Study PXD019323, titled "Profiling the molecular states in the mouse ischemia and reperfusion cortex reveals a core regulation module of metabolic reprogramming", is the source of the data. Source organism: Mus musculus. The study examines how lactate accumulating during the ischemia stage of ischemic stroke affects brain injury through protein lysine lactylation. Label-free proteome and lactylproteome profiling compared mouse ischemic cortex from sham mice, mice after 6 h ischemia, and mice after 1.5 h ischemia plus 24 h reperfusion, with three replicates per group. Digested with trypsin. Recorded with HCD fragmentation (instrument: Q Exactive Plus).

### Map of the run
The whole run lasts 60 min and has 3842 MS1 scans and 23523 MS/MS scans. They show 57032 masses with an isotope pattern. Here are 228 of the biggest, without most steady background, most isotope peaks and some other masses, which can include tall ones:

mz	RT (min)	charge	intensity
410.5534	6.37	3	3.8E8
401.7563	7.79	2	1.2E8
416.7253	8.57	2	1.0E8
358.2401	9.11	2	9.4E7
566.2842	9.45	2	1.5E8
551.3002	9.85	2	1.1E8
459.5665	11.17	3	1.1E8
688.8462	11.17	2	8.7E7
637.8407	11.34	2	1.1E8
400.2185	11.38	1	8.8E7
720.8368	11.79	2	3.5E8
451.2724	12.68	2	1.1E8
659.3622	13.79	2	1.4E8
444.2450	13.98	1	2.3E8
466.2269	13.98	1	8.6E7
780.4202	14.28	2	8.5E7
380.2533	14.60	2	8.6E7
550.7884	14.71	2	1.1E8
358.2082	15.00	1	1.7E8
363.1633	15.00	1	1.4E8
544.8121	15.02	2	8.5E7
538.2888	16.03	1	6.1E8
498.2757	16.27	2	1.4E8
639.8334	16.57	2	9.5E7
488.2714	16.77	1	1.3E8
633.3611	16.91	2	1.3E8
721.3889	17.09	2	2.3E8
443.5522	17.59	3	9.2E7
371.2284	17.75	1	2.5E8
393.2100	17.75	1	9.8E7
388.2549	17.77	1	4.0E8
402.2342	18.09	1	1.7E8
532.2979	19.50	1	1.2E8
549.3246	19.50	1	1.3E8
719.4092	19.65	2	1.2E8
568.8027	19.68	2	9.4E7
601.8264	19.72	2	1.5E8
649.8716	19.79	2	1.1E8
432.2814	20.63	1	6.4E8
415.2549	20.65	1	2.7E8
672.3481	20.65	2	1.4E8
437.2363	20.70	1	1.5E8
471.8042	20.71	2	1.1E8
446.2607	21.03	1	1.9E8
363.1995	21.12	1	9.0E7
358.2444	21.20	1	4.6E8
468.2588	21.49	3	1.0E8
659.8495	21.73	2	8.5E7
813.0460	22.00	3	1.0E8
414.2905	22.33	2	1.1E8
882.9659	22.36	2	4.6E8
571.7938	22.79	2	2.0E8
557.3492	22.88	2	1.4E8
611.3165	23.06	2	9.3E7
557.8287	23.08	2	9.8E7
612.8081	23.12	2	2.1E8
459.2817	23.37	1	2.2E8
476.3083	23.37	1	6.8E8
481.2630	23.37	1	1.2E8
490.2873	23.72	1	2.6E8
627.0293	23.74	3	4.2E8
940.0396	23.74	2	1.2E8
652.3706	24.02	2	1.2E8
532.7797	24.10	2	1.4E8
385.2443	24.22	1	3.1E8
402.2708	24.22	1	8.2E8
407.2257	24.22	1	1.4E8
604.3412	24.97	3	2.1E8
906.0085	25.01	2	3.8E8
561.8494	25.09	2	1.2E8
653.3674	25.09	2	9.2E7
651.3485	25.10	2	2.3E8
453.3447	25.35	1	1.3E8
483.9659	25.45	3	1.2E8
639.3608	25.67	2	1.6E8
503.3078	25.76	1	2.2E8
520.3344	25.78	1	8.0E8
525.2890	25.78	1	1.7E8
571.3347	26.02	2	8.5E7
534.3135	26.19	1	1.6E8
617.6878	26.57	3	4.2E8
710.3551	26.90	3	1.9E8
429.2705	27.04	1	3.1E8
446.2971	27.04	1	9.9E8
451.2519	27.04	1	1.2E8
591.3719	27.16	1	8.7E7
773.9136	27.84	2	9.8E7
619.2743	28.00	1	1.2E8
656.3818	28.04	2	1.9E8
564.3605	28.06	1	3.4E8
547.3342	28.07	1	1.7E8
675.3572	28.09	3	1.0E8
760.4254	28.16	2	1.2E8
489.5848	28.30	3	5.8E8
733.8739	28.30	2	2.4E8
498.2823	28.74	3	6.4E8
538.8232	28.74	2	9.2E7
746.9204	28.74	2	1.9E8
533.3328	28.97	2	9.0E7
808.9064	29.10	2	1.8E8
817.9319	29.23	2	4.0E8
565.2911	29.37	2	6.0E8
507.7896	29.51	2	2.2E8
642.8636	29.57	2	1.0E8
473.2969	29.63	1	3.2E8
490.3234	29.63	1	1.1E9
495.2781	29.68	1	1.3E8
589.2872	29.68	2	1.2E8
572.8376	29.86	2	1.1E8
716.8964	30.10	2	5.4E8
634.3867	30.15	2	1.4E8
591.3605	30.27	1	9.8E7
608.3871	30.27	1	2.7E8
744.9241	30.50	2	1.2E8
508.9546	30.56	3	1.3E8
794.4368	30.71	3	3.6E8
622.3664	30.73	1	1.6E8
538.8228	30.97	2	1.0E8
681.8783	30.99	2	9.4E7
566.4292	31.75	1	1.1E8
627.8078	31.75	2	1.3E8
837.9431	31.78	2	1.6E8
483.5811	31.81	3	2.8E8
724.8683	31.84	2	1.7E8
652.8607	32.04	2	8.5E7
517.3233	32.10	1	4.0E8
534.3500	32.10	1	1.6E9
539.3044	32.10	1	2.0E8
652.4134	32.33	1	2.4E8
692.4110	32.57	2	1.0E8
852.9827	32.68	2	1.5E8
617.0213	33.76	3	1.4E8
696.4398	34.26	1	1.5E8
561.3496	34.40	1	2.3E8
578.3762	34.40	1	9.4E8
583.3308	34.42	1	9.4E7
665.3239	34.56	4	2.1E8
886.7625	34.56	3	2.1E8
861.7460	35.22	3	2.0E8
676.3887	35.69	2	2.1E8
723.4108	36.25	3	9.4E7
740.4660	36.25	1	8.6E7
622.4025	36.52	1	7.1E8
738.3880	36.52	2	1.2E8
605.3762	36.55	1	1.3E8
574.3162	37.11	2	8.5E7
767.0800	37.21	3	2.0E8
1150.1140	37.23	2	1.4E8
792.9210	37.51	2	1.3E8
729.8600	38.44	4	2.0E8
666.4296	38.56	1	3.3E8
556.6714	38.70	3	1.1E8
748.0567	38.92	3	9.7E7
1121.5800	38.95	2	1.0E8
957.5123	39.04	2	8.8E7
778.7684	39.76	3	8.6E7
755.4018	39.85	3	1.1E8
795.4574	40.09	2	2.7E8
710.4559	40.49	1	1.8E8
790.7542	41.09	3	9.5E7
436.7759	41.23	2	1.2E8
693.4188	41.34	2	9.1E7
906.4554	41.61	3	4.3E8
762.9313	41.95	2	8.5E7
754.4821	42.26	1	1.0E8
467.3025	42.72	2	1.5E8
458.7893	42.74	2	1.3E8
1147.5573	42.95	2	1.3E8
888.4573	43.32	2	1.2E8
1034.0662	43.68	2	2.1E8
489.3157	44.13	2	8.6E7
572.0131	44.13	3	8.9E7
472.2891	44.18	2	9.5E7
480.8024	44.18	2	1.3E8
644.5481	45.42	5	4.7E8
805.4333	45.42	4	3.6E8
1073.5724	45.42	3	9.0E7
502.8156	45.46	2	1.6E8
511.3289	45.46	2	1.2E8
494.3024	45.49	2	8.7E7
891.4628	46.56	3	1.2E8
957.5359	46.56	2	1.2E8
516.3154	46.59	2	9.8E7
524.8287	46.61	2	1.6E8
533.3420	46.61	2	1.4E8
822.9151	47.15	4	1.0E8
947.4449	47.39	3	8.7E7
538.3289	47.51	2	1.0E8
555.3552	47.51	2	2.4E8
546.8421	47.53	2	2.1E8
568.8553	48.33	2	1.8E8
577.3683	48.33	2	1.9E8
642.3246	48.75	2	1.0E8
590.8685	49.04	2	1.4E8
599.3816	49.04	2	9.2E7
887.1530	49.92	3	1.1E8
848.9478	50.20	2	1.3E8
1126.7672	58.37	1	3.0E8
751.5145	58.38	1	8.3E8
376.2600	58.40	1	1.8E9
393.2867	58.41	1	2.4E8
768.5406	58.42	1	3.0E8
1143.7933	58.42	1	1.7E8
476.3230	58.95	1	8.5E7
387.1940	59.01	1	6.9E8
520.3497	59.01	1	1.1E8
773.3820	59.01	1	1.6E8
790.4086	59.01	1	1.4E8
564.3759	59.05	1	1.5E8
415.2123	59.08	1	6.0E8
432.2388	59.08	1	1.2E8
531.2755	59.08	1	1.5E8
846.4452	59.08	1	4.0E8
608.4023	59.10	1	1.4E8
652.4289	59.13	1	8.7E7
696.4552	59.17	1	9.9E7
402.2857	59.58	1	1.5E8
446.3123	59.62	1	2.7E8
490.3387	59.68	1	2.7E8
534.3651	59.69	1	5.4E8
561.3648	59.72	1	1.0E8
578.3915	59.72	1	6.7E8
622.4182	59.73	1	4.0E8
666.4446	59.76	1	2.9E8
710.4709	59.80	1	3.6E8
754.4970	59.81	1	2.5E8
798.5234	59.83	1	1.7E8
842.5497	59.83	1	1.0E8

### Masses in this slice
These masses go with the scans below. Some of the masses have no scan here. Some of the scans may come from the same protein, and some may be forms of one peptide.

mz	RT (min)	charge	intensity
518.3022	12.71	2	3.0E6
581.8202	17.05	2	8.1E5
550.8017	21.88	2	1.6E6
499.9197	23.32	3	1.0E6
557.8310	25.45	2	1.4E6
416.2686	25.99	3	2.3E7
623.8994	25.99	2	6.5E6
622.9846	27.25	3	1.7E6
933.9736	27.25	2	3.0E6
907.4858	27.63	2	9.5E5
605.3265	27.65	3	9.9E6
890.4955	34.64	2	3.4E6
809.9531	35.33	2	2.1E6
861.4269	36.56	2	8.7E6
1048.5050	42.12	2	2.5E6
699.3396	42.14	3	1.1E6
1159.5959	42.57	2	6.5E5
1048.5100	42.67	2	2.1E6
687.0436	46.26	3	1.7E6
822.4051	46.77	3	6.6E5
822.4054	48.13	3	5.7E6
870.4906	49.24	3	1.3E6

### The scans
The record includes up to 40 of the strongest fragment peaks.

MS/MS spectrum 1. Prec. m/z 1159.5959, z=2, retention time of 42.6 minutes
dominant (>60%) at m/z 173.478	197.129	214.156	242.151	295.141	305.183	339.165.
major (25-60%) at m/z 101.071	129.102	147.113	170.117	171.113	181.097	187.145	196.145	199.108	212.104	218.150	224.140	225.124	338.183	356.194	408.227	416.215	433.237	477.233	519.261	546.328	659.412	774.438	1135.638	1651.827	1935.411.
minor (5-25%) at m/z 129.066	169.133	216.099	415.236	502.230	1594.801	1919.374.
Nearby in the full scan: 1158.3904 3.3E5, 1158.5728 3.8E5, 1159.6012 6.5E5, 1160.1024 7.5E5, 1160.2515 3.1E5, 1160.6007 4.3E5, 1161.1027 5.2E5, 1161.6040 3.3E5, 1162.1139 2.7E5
Match: QINPTLGSQEDFK[hydroxyisobutyryl]DLLQSAK - 90%
Source protein: Amino acid transporter heavy chain SLC3A2 (Slc3a2, P10852)
Ion assignments:
m/z 101.071: a1+
m/z 129.102: y1-H2O+
m/z 147.113: y1+
m/z 171.113: internal-LG
m/z 181.097: internal-PT-H2O
m/z 199.108: internal-PT
m/z 212.104: internal-NP
m/z 214.156: a2+
m/z 216.099: internal-SQ
m/z 218.150: y2+
m/z 224.140: b2-H2O+
m/z 225.124: b2-NH3+
m/z 242.151: b2+
m/z 305.183: y3+
m/z 338.183: b3-H2O+
m/z 339.165: b3-NH3+
m/z 356.194: b3+
m/z 415.236: y4-H2O+
m/z 416.215: y4-NH3+
m/z 433.237: y4+
m/z 477.233: internal-DFK[hydroxyisobutyryl]
m/z 546.328: y5+
m/z 659.412: y6+
m/z 774.438: y7+
m/z 1135.638: y9+
m/z 1594.801: y13+
m/z 1651.827: y14+

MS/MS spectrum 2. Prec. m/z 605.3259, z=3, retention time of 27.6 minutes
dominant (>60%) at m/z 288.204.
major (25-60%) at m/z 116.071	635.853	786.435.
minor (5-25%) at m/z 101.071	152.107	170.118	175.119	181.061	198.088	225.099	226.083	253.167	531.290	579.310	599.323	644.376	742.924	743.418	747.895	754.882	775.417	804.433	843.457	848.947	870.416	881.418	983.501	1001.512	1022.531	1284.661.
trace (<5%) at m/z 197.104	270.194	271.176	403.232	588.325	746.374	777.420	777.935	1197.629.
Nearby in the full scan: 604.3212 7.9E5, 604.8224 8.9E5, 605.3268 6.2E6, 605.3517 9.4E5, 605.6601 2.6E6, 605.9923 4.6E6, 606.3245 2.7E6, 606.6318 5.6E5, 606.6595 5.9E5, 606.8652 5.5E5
Match: QNSK[hydroxyisobutyryl]LRPEMLQDLR - 90%
Source protein: Neuron-specific calcium-binding protein hippocalcin (Hpca, P84075)
Ion assignments:
m/z 101.071: a1+
m/z 175.119: y1+
m/z 225.099: b2-H2O+
m/z 226.083: b2-NH3+
m/z 270.194: y2-H2O+
m/z 271.176: y2-NH3+
m/z 288.204: y2+
m/z 403.232: y3+
m/z 531.290: y4+
m/z 579.310: y9++
m/z 599.323: prec-H2O+++
m/z 635.853: y10++
m/z 644.376: y5+
m/z 742.924: y11++
m/z 754.882: b12-H2O++
m/z 775.417: y6+
m/z 786.435: y12++
m/z 843.457: y13++
m/z 983.501: y8-H2O+
m/z 1001.512: y8+
m/z 1022.531: b8-NH3+

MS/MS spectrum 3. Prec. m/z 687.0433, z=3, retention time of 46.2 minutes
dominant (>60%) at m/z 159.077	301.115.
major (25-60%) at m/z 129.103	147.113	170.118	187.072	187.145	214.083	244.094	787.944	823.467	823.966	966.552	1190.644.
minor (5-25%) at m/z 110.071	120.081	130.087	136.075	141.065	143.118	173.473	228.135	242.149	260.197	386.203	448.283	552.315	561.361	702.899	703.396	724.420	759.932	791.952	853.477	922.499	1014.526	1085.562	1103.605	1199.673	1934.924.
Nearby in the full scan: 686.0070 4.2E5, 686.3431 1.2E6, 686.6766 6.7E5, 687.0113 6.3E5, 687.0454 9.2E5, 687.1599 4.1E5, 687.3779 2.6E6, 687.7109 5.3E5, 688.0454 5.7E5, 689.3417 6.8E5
Match: DAGGIAGLK[hydroxyisobutyryl]SHLEYLSTLK - 90%
Source protein: Amino acid transporter heavy chain SLC3A2 (Slc3a2, P10852)
Ion assignments:
m/z 110.071: immonium H
m/z 129.103: y1-H2O+
m/z 130.087: y1-NH3+
m/z 136.075: immonium Y
m/z 147.113: y1+
m/z 159.077: a2+
m/z 187.072: b2+
m/z 228.135: internal-GGI
m/z 242.149: internal-GIA
m/z 244.094: b3+
m/z 260.197: y2+
m/z 301.115: b4+
m/z 448.283: y4+
m/z 552.315: y9++
m/z 561.361: y5+
m/z 702.899: y11++
m/z 724.420: y6+
m/z 787.944: y13++
m/z 823.467: y14++
m/z 823.966: y14++ 13C
m/z 853.477: y7+
m/z 966.552: y8+
m/z 1103.605: y9+
m/z 1190.644: y10+

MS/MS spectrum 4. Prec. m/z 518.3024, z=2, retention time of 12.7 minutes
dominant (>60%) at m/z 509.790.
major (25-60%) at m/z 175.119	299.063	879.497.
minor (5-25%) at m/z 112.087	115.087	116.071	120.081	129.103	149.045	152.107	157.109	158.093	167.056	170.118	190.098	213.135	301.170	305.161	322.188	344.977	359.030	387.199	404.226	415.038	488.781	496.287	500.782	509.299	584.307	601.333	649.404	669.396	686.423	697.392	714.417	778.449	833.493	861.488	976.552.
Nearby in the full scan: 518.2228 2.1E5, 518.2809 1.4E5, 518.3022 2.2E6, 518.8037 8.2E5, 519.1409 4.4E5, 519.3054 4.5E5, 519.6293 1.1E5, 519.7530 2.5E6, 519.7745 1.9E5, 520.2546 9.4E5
Match: RTEK[hydroxyisobutyryl]IFR - 90%
Source protein: Neuron-specific calcium-binding protein hippocalcin (Hpca, P84075) (or a close relative)
Ion assignments:
m/z 112.087: immonium R-NH3
m/z 120.081: immonium F
m/z 157.109: y1-H2O+
m/z 158.093: y1-NH3+
m/z 175.119: y1+
m/z 301.170: b4++
m/z 305.161: y2-NH3+
m/z 322.188: y2+
m/z 387.199: b3+
m/z 509.299: prec-H2O++
m/z 509.790: prec-NH3++
m/z 584.307: b4-NH3+
m/z 601.333: b4+
m/z 649.404: y4+
m/z 686.423: a5+
m/z 697.392: b5-NH3+
m/z 714.417: b5+
m/z 778.449: y5+
m/z 833.493: a6+
m/z 861.488: b6+
m/z 879.497: y6+

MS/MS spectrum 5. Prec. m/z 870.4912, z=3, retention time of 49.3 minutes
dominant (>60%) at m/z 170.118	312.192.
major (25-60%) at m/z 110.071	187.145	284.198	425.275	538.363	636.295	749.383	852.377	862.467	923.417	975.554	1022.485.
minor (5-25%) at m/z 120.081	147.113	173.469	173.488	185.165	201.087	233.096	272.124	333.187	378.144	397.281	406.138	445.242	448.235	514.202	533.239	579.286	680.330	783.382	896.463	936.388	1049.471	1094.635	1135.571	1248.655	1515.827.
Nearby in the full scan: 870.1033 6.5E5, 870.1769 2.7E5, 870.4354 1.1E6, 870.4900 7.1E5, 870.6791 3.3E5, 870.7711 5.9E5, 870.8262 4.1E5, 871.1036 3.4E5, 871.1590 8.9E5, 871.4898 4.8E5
Match: LGASNLPAGISLPASAK[hydroxyisobutyryl]LLLSTDSAR - 40%; else none of these - 60%
Source protein: Amino acid transporter heavy chain SLC3A2 (Slc3a2, P10852), if the peptide is right
Ion assignments:
m/z 333.187: y3+
m/z 636.295: y6+
m/z 749.383: y7+
m/z 862.467: y8+
m/z 975.554: y9+
m/z 1094.635: b12+
m/z 1515.827: y14+

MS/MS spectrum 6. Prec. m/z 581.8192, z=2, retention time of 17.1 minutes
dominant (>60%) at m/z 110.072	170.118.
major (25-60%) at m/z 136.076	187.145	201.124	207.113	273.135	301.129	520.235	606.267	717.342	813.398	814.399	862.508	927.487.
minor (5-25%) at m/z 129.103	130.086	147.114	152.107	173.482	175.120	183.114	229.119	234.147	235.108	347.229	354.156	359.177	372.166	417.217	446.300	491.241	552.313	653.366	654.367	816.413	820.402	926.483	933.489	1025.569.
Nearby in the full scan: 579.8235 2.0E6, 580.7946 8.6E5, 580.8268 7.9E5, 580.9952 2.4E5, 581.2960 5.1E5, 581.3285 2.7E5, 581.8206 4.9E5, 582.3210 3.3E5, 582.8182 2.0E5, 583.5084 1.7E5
Match: HYAMK[hydroxyisobutyryl]VLSK - 90%
Source protein: Calcium/calmodulin-dependent protein kinase kinase 1 (Camkk1, Q8VBY2)
Ion assignments:
m/z 110.072: immonium H
m/z 129.103: y1-H2O+
m/z 130.086: y1-NH3+
m/z 136.076: immonium Y
m/z 147.114: y1+
m/z 183.114: internal-LS-H2O
m/z 201.124: internal-LS
m/z 207.113: internal-YA-CO
m/z 234.147: y2+
m/z 235.108: internal-YA
m/z 273.135: a2+
m/z 301.129: b2+
m/z 347.229: y3+
m/z 354.156: b3-H2O+
m/z 359.177: b5++
m/z 372.166: b3+
m/z 417.217: internal-AMK[hydroxyisobutyryl]
m/z 446.300: y4+
m/z 717.342: b5+
m/z 816.413: b6+
m/z 862.508: y7+
m/z 1025.569: y8+

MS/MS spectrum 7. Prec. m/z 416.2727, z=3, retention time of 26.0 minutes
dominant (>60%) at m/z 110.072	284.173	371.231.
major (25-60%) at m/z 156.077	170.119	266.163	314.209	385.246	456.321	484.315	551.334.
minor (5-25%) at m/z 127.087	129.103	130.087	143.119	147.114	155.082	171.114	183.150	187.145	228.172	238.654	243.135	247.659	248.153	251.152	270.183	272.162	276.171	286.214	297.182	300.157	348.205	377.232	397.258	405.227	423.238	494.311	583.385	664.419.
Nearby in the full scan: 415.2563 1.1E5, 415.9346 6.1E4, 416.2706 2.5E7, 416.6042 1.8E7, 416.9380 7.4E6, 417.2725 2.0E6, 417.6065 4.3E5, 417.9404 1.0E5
Match: VK[hydroxyisobutyryl]GLVLGPIHK - 70%; else none of these - 30%
Source protein: Amino acid transporter heavy chain SLC3A2 (Slc3a2, P10852), if the peptide is right
Ion assignments:
m/z 110.072: immonium H
m/z 127.087: internal-GP-CO
m/z 129.103: y1-H2O+
m/z 130.087: y1-NH3+
m/z 143.119: internal-GL-CO
m/z 147.114: y1+
m/z 155.082: internal-GP
m/z 171.114: internal-GL
m/z 247.659: y4++
m/z 251.152: internal-IH
m/z 266.163: y2-H2O+
m/z 270.183: internal-GLV
m/z 272.162: internal-K[hydroxyisobutyryl]G
m/z 276.171: y5++
m/z 284.173: y2+
m/z 286.214: a2+
m/z 297.182: b2-NH3+
m/z 314.209: b2+
m/z 348.205: internal-PIH
m/z 371.231: b3+
m/z 385.246: internal-K[hydroxyisobutyryl]GL
m/z 397.258: y3+
m/z 405.227: internal-GPIH
m/z 456.321: a4+
m/z 484.315: b4+
m/z 494.311: y4+
m/z 551.334: y5+
m/z 583.385: b5+
m/z 664.419: y6+

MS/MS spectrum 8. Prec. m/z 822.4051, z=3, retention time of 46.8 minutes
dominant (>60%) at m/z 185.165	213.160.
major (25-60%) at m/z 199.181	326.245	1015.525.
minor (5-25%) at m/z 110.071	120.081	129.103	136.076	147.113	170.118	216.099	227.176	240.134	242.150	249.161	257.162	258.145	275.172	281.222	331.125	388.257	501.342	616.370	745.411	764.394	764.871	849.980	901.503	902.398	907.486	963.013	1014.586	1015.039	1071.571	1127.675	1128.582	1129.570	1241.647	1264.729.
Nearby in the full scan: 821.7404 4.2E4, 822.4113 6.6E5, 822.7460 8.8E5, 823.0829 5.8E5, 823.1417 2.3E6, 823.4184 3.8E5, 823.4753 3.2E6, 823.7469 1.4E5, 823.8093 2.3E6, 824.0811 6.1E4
Match: no reliable match

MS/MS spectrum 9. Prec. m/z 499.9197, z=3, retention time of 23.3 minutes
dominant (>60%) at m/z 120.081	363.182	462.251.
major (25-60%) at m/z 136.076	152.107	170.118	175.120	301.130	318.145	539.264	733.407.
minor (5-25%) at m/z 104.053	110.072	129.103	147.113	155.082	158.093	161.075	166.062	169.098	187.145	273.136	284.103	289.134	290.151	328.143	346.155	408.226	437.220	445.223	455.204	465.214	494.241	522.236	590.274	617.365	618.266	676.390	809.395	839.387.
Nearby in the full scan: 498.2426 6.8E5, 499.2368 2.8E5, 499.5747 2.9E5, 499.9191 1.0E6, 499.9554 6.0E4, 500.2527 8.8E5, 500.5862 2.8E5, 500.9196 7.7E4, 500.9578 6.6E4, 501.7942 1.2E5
Match: YHPGYFGK[hydroxyisobutyryl]VGMR - 90%
Source protein: Large ribosomal subunit protein uL15 (Rpl27a, P14115)
Ion assignments:
m/z 104.053: immonium M
m/z 110.072: immonium H
m/z 120.081: immonium F
m/z 136.076: immonium Y
m/z 155.082: internal-PG
m/z 158.093: y1-NH3+
m/z 175.120: y1+
m/z 273.136: a2+
m/z 289.134: y2-NH3+
m/z 301.130: b2+
m/z 318.145: internal-PGY
m/z 346.155: y3-NH3+
m/z 363.182: y3+
m/z 445.223: y4-NH3+
m/z 455.204: b4+
m/z 462.251: y4+
m/z 465.214: internal-PGYF
m/z 494.241: prec-NH3+++
m/z 522.236: internal-PGYFG
m/z 590.274: a5+
m/z 618.266: b5+
m/z 676.390: y5+
m/z 733.407: y6+

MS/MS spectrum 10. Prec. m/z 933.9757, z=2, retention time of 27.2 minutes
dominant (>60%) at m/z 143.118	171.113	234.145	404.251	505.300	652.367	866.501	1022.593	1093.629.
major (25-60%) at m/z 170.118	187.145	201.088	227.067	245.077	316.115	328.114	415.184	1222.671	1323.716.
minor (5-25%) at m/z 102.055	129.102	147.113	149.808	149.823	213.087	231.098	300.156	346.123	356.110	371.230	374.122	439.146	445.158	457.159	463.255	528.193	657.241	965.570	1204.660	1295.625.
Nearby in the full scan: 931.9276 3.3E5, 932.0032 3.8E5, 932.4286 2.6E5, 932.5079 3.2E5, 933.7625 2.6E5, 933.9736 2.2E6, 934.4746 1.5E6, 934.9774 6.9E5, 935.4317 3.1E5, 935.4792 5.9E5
Match: VAEDETEAGVK[hydroxyisobutyryl]FTGLSK - 90%
Source protein: Amino acid transporter heavy chain SLC3A2 (Slc3a2, P10852)
Ion assignments:
m/z 102.055: immonium E
m/z 129.102: y1-H2O+
m/z 143.118: a2+
m/z 147.113: y1+
m/z 171.113: b2+
m/z 201.088: internal-AE
m/z 213.087: internal-ET-H2O
m/z 227.067: internal-ED-H2O
m/z 231.098: internal-ET
m/z 234.145: y2+
m/z 245.077: internal-ED
m/z 300.156: b3+
m/z 316.115: internal-AED
m/z 328.114: internal-DET-H2O
m/z 346.123: internal-DET
m/z 356.110: internal-EDE-H2O
m/z 371.230: internal-GVK[hydroxyisobutyryl]
m/z 374.122: internal-EDE
m/z 404.251: y4+
m/z 415.184: b4+
m/z 445.158: internal-AEDE
m/z 463.255: internal-K[hydroxyisobutyryl]FT
m/z 505.300: y5+
m/z 652.367: y6+
m/z 866.501: y7+
m/z 965.570: y8+
m/z 1022.593: y9+
m/z 1093.629: y10+
m/z 1204.660: y11-H2O+
m/z 1222.671: y11+
m/z 1323.716: y12+

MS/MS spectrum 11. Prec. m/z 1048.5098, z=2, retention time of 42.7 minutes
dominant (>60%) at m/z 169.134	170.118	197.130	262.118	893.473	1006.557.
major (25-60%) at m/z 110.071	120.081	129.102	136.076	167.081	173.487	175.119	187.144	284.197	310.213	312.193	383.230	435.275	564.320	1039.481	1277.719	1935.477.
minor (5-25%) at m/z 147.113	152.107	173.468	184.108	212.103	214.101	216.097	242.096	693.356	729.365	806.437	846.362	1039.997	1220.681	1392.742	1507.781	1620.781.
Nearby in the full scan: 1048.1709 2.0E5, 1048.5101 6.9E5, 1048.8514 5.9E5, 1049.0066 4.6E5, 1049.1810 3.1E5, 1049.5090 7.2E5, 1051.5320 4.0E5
Match: QMDTNNDGK[hydroxyisobutyryl]LSLEEFIR - 90%
Source protein: Neuron-specific calcium-binding protein hippocalcin (Hpca, P84075)
Ion assignments:
m/z 120.081: immonium F
m/z 175.119: y1+
m/z 242.096: b2-H2O+
m/z 435.275: y3+
m/z 564.320: y4+
m/z 693.356: y5+
m/z 806.437: y6+
m/z 893.473: y7+
m/z 1006.557: y8+
m/z 1039.481: prec-H2O++
m/z 1039.997: prec-NH3++
m/z 1220.681: y9+
m/z 1277.719: y10+
m/z 1392.742: y11+

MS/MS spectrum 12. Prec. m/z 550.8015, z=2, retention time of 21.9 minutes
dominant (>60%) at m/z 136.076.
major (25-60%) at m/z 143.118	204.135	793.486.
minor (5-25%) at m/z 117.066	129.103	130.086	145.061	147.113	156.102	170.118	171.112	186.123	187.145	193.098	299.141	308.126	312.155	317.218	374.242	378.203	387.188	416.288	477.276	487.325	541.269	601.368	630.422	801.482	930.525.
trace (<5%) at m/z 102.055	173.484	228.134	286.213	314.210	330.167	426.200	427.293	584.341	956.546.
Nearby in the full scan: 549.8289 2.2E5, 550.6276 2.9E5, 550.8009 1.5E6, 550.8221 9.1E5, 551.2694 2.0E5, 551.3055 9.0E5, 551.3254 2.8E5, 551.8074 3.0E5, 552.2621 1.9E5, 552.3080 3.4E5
Match: SGYYK[hydroxyisobutyryl]VLGK - 90%
Source protein: Large ribosomal subunit protein uL15 (Rpl27a, P14115)
Ion assignments:
m/z 117.066: a2+
m/z 129.103: y1-H2O+
m/z 130.086: y1-NH3+
m/z 136.076: immonium Y
m/z 143.118: internal-LG-CO
m/z 145.061: b2+
m/z 147.113: y1+
m/z 171.112: internal-LG
m/z 186.123: y2-H2O+
m/z 204.135: y2+
m/z 286.213: internal-K[hydroxyisobutyryl]V-CO
m/z 308.126: b3+
m/z 314.210: internal-K[hydroxyisobutyryl]V
m/z 317.218: y3+
m/z 378.203: internal-YK[hydroxyisobutyryl]
m/z 416.288: y4+
m/z 427.293: internal-K[hydroxyisobutyryl]VL
m/z 477.276: internal-YK[hydroxyisobutyryl]V
m/z 541.269: internal-YYK[hydroxyisobutyryl]
m/z 630.422: y5+
m/z 793.486: y6+
m/z 956.546: y7+

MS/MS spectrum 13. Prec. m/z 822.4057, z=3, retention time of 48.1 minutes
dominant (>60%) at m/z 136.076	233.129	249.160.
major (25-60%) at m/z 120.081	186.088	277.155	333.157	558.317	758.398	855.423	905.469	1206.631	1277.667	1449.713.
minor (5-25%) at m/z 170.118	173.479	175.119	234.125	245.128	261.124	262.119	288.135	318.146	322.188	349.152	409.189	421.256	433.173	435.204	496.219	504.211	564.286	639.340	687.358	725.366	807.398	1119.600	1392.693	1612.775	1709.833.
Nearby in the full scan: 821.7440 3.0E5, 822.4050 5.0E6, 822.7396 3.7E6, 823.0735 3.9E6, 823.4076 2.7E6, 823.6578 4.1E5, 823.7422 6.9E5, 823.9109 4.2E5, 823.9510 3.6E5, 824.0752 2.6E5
Match: IYANFFPYGDASK[hydroxyisobutyryl]FAEHVFR - 90%
Source protein: Neuron-specific calcium-binding protein hippocalcin (Hpca, P84075) (or a close relative)
Ion assignments:
m/z 120.081: immonium F
m/z 136.076: immonium Y
m/z 175.119: y1+
m/z 186.088: internal-AN
m/z 233.129: internal-PY-CO
m/z 234.125: internal-NF-CO
m/z 245.128: internal-FP
m/z 249.160: a2+
m/z 261.124: internal-PY
m/z 262.119: internal-NF
m/z 277.155: b2+
m/z 318.146: internal-PYG
m/z 322.188: y2+
m/z 333.157: internal-ANF
m/z 349.152: internal-YAN
m/z 409.189: internal-NFF
m/z 421.256: y3+
m/z 433.173: internal-PYGD
m/z 496.219: internal-YANF
m/z 504.211: internal-PYGDA
m/z 558.317: y4+
m/z 639.340: y10++
m/z 687.358: y5+
m/z 725.366: y12++
m/z 758.398: y6+
m/z 855.423: y14++
m/z 905.469: y7+
m/z 1119.600: y8+
m/z 1206.631: y9+
m/z 1277.667: y10+
m/z 1392.693: y11+
m/z 1449.713: y12+
m/z 1612.775: y13+
m/z 1709.833: y14+

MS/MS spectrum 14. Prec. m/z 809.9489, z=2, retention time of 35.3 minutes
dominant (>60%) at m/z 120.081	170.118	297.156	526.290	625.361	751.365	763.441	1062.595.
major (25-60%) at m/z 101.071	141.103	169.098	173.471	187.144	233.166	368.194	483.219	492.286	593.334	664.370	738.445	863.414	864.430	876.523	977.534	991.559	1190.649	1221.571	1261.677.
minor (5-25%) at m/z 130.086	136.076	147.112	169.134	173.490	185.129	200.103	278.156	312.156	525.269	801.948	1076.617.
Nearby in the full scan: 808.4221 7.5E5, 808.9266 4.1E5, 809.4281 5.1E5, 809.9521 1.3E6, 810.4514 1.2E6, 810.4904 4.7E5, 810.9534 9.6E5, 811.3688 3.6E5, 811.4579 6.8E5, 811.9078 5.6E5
Match: FLPAQADIVATK[hydroxyisobutyryl]MK - 90%
Source protein: Amino acid transporter heavy chain SLC3A2 (Slc3a2, P10852)
Ion assignments:
m/z 101.071: immonium Q
m/z 120.081: immonium F
m/z 130.086: y1-NH3+
m/z 147.112: y1+
m/z 233.166: a2+
m/z 278.156: y2+
m/z 297.156: internal-PAQ
m/z 368.194: internal-PAQA
m/z 483.219: internal-PAQAD
m/z 492.286: y3+
m/z 593.334: y4+
m/z 664.370: y5+
m/z 763.441: y6+
m/z 876.523: y7+
m/z 991.559: y8+
m/z 1062.595: y9+
m/z 1190.649: y10+
m/z 1261.677: y11+

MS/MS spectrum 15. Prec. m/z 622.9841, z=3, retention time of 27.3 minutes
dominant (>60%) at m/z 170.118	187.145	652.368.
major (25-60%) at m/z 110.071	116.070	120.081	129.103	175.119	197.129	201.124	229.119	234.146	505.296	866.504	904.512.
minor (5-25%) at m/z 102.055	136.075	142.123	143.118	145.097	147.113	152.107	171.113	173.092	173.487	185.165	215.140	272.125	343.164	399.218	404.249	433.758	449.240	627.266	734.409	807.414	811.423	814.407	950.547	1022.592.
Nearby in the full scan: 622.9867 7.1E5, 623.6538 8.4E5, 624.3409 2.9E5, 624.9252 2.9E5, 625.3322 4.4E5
The same neutral mass as scan 10, in a different charge state and at about the same time. Recurring here: that scan's b2+, y1+, y2+, y4+, y5+, y6+, y7+ and y9+.
Match: VAEDETEAGVK[hydroxyisobutyryl]FTGLSK - 90%
Source protein: Amino acid transporter heavy chain SLC3A2 (Slc3a2, P10852)
Ion assignments:
m/z 102.055: immonium E
m/z 120.081: immonium F
m/z 129.103: y1-H2O+
m/z 143.118: a2+
m/z 147.113: y1+
m/z 171.113: b2+
m/z 234.146: y2+
m/z 404.249: y4+
m/z 433.758: y7++
m/z 505.296: y5+
m/z 627.266: b6-H2O+
m/z 652.368: y6+
m/z 866.504: y7+
m/z 1022.592: y9+

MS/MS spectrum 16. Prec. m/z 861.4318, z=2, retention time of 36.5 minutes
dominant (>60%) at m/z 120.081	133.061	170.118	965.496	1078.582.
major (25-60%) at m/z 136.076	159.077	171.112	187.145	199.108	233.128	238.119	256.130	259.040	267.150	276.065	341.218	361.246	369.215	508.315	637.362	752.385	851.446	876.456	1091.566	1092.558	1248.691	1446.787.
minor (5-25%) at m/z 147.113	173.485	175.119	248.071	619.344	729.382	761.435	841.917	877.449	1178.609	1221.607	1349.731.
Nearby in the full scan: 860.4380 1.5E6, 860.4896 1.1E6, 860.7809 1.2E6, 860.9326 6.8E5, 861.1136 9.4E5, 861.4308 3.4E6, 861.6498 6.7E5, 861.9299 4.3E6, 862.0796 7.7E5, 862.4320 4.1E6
Match: DC[Carbamidomethyl]PTGILNVDEFK[hydroxyisobutyryl]K - 90%
Source protein: Neuron-specific calcium-binding protein hippocalcin (Hpca, P84075)
Ion assignments:
m/z 120.081: immonium F
m/z 147.113: y1+
m/z 159.077: internal-TG
m/z 171.112: internal-GI
m/z 199.108: internal-PT
m/z 238.119: internal-PTG-H2O
m/z 248.071: a2+
m/z 256.130: internal-PTG
m/z 276.065: b2+
m/z 341.218: internal-ILN
m/z 361.246: y2+
m/z 369.215: internal-PTGI
m/z 508.315: y3+
m/z 619.344: y4-H2O+
m/z 637.362: y4+
m/z 752.385: y5+
m/z 851.446: y6+
m/z 965.496: y7+
m/z 1078.582: y8+
m/z 1248.691: y10+
m/z 1349.731: y11+
m/z 1446.787: y12+

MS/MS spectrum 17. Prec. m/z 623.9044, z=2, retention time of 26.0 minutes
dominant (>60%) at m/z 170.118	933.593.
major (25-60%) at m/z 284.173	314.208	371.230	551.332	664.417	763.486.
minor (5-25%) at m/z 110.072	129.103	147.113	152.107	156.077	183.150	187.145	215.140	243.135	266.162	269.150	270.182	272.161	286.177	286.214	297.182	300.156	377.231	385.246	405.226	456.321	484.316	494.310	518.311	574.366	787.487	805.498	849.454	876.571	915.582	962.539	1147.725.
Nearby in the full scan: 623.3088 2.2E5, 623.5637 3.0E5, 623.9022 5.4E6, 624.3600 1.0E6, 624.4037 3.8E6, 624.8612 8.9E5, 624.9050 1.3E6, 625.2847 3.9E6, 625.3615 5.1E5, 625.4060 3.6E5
Match: VK[hydroxyisobutyryl]GLVLGPIHK - 90%
Source protein: Amino acid transporter heavy chain SLC3A2 (Slc3a2, P10852)
Ion assignments:
m/z 110.072: immonium H
m/z 129.103: y1-H2O+
m/z 147.113: y1+
m/z 266.162: y2-H2O+
m/z 270.182: internal-GLV
m/z 272.161: internal-K[hydroxyisobutyryl]G
m/z 284.173: y2+
m/z 286.214: a2+
m/z 297.182: b2-NH3+
m/z 314.208: b2+
m/z 371.230: b3+
m/z 385.246: internal-K[hydroxyisobutyryl]GL
m/z 405.226: internal-GPIH
m/z 456.321: a4+
m/z 484.316: b4+
m/z 494.310: y4+
m/z 551.332: y5+
m/z 574.366: y10++
m/z 664.417: y6+
m/z 763.486: y7+
m/z 876.571: y8+
m/z 933.593: y9+
m/z 1147.725: y10+

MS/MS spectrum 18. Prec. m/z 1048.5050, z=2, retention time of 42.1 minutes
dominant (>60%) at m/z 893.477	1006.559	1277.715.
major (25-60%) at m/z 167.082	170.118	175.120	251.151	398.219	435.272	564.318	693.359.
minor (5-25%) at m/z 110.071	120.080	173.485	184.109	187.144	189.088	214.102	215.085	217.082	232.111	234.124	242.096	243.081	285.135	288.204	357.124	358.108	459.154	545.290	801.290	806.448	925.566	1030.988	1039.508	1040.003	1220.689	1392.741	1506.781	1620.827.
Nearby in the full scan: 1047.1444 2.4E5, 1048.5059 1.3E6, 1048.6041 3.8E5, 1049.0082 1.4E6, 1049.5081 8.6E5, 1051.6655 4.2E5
The same precursor as scan 11. Shared peaks include that scan's y4+, y5+, y6+, y7+, y8+, y9+, y10+ and y11+.
Match: QMDTNNDGK[hydroxyisobutyryl]LSLEEFIR - 90%
Source protein: Neuron-specific calcium-binding protein hippocalcin (Hpca, P84075)
Ion assignments:
m/z 120.080: immonium F
m/z 175.120: y1+
m/z 189.088: internal-DT-CO
m/z 217.082: internal-DT
m/z 232.111: a2+
m/z 242.096: b2-H2O+
m/z 243.081: b2-NH3+
m/z 288.204: y2+
m/z 357.124: b3-H2O+
m/z 358.108: b3-NH3+
m/z 435.272: y3+
m/z 459.154: b4-NH3+
m/z 564.318: y4+
m/z 693.359: y5+
m/z 801.290: b7-H2O+
m/z 806.448: y6+
m/z 893.477: y7+
m/z 1006.559: y8+
m/z 1039.508: prec-H2O++
m/z 1040.003: prec-H2O++ 13C
m/z 1220.689: y9+
m/z 1277.715: y10+
m/z 1392.741: y11+
m/z 1506.781: y12+
m/z 1620.827: y13+

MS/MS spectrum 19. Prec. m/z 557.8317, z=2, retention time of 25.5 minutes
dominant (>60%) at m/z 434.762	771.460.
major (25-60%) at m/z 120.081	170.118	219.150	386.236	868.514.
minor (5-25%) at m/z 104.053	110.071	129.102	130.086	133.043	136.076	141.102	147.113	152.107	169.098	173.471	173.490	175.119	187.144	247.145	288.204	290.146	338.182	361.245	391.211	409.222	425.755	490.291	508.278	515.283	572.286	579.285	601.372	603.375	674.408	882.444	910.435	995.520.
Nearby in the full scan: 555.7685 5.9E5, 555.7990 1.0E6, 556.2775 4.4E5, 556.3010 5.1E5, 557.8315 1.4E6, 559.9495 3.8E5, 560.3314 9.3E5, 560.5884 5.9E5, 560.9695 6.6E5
Match: FVPPALEK[hydroxyisobutyryl]K - 90%
Source protein: NAD(P)H-hydrate epimerase (Naxe, Q8K4Z3)
Ion assignments:
m/z 120.081: immonium F
m/z 129.102: y1-H2O+
m/z 130.086: y1-NH3+
m/z 141.102: internal-PA-CO
m/z 147.113: y1+
m/z 169.098: internal-PA
m/z 219.150: a2+
m/z 247.145: b2+
m/z 361.245: y2+
m/z 386.236: y6++
m/z 425.755: y7-H2O++
m/z 434.762: y7++
m/z 490.291: y3+
m/z 508.278: internal-PPALE
m/z 603.375: y4+
m/z 674.408: y5+
m/z 771.460: y6+
m/z 868.514: y7+

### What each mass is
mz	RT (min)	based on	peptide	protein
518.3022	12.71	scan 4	RTEK[hydroxyisobutyryl]IFR	Hpca (or a close relative)
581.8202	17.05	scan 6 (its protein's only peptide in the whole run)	HYAMK[hydroxyisobutyryl]VLSK	Camkk1 (rests on one peptide)
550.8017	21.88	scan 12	SGYYK[hydroxyisobutyryl]VLGK	Rpl27a
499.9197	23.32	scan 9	YHPGYFGK[hydroxyisobutyryl]VGMR	Rpl27a
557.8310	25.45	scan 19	FVPPALEK[hydroxyisobutyryl]K	Naxe
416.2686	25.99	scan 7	VK[hydroxyisobutyryl]GLVLGPIHK (uncertain)	Slc3a2, if the peptide is right
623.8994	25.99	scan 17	VK[hydroxyisobutyryl]GLVLGPIHK	Slc3a2
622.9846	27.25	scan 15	VAEDETEAGVK[hydroxyisobutyryl]FTGLSK	Slc3a2
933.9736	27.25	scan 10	VAEDETEAGVK[hydroxyisobutyryl]FTGLSK	Slc3a2
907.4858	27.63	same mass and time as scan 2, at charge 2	QNSK[hydroxyisobutyryl]LRPEMLQDLR	Hpca
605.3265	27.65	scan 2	QNSK[hydroxyisobutyryl]LRPEMLQDLR	Hpca
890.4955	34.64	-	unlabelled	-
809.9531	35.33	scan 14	FLPAQADIVATK[hydroxyisobutyryl]MK	Slc3a2
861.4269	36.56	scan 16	DC[Carbamidomethyl]PTGILNVDEFK[hydroxyisobutyryl]K	Hpca
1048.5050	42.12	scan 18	QMDTNNDGK[hydroxyisobutyryl]LSLEEFIR	Hpca
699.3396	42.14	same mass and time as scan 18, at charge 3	QMDTNNDGK[hydroxyisobutyryl]LSLEEFIR	Hpca
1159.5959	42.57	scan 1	QINPTLGSQEDFK[hydroxyisobutyryl]DLLQSAK	Slc3a2
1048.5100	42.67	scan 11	QMDTNNDGK[hydroxyisobutyryl]LSLEEFIR	Hpca
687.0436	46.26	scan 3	DAGGIAGLK[hydroxyisobutyryl]SHLEYLSTLK	Slc3a2
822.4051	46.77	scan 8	unlabelled	-
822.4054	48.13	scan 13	IYANFFPYGDASK[hydroxyisobutyryl]FAEHVFR	Hpca (or a close relative)
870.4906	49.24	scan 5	LGASNLPAGISLPASAK[hydroxyisobutyryl]LLLSTDSAR (only a guess)	Slc3a2, if the peptide is right

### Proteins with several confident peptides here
- Scans 1, 3, 10, 14, 15 and 17: 5 peptides of Amino acid transporter heavy chain SLC3A2 (Slc3a2, P10852). These scans cover residues 43-59, 130-159, 172-191 and 212-225 of its 526 residues. Scans 5 and 7 may belong here too.
- Scans 2, 4, 11, 13, 16 and 18: 5 peptides of Neuron-specific calcium-binding protein hippocalcin (Hpca, P84075). These scans cover residues 4-17, 37-70 and 148-171 of its 193 residues. 2 of the peptides could also come from a close relative.
- Scans 9 and 12: 2 peptides of Large ribosomal subunit protein uL15 (Rpl27a, P14115). These scans cover residues 48-59 and 106-114 of its 148 residues.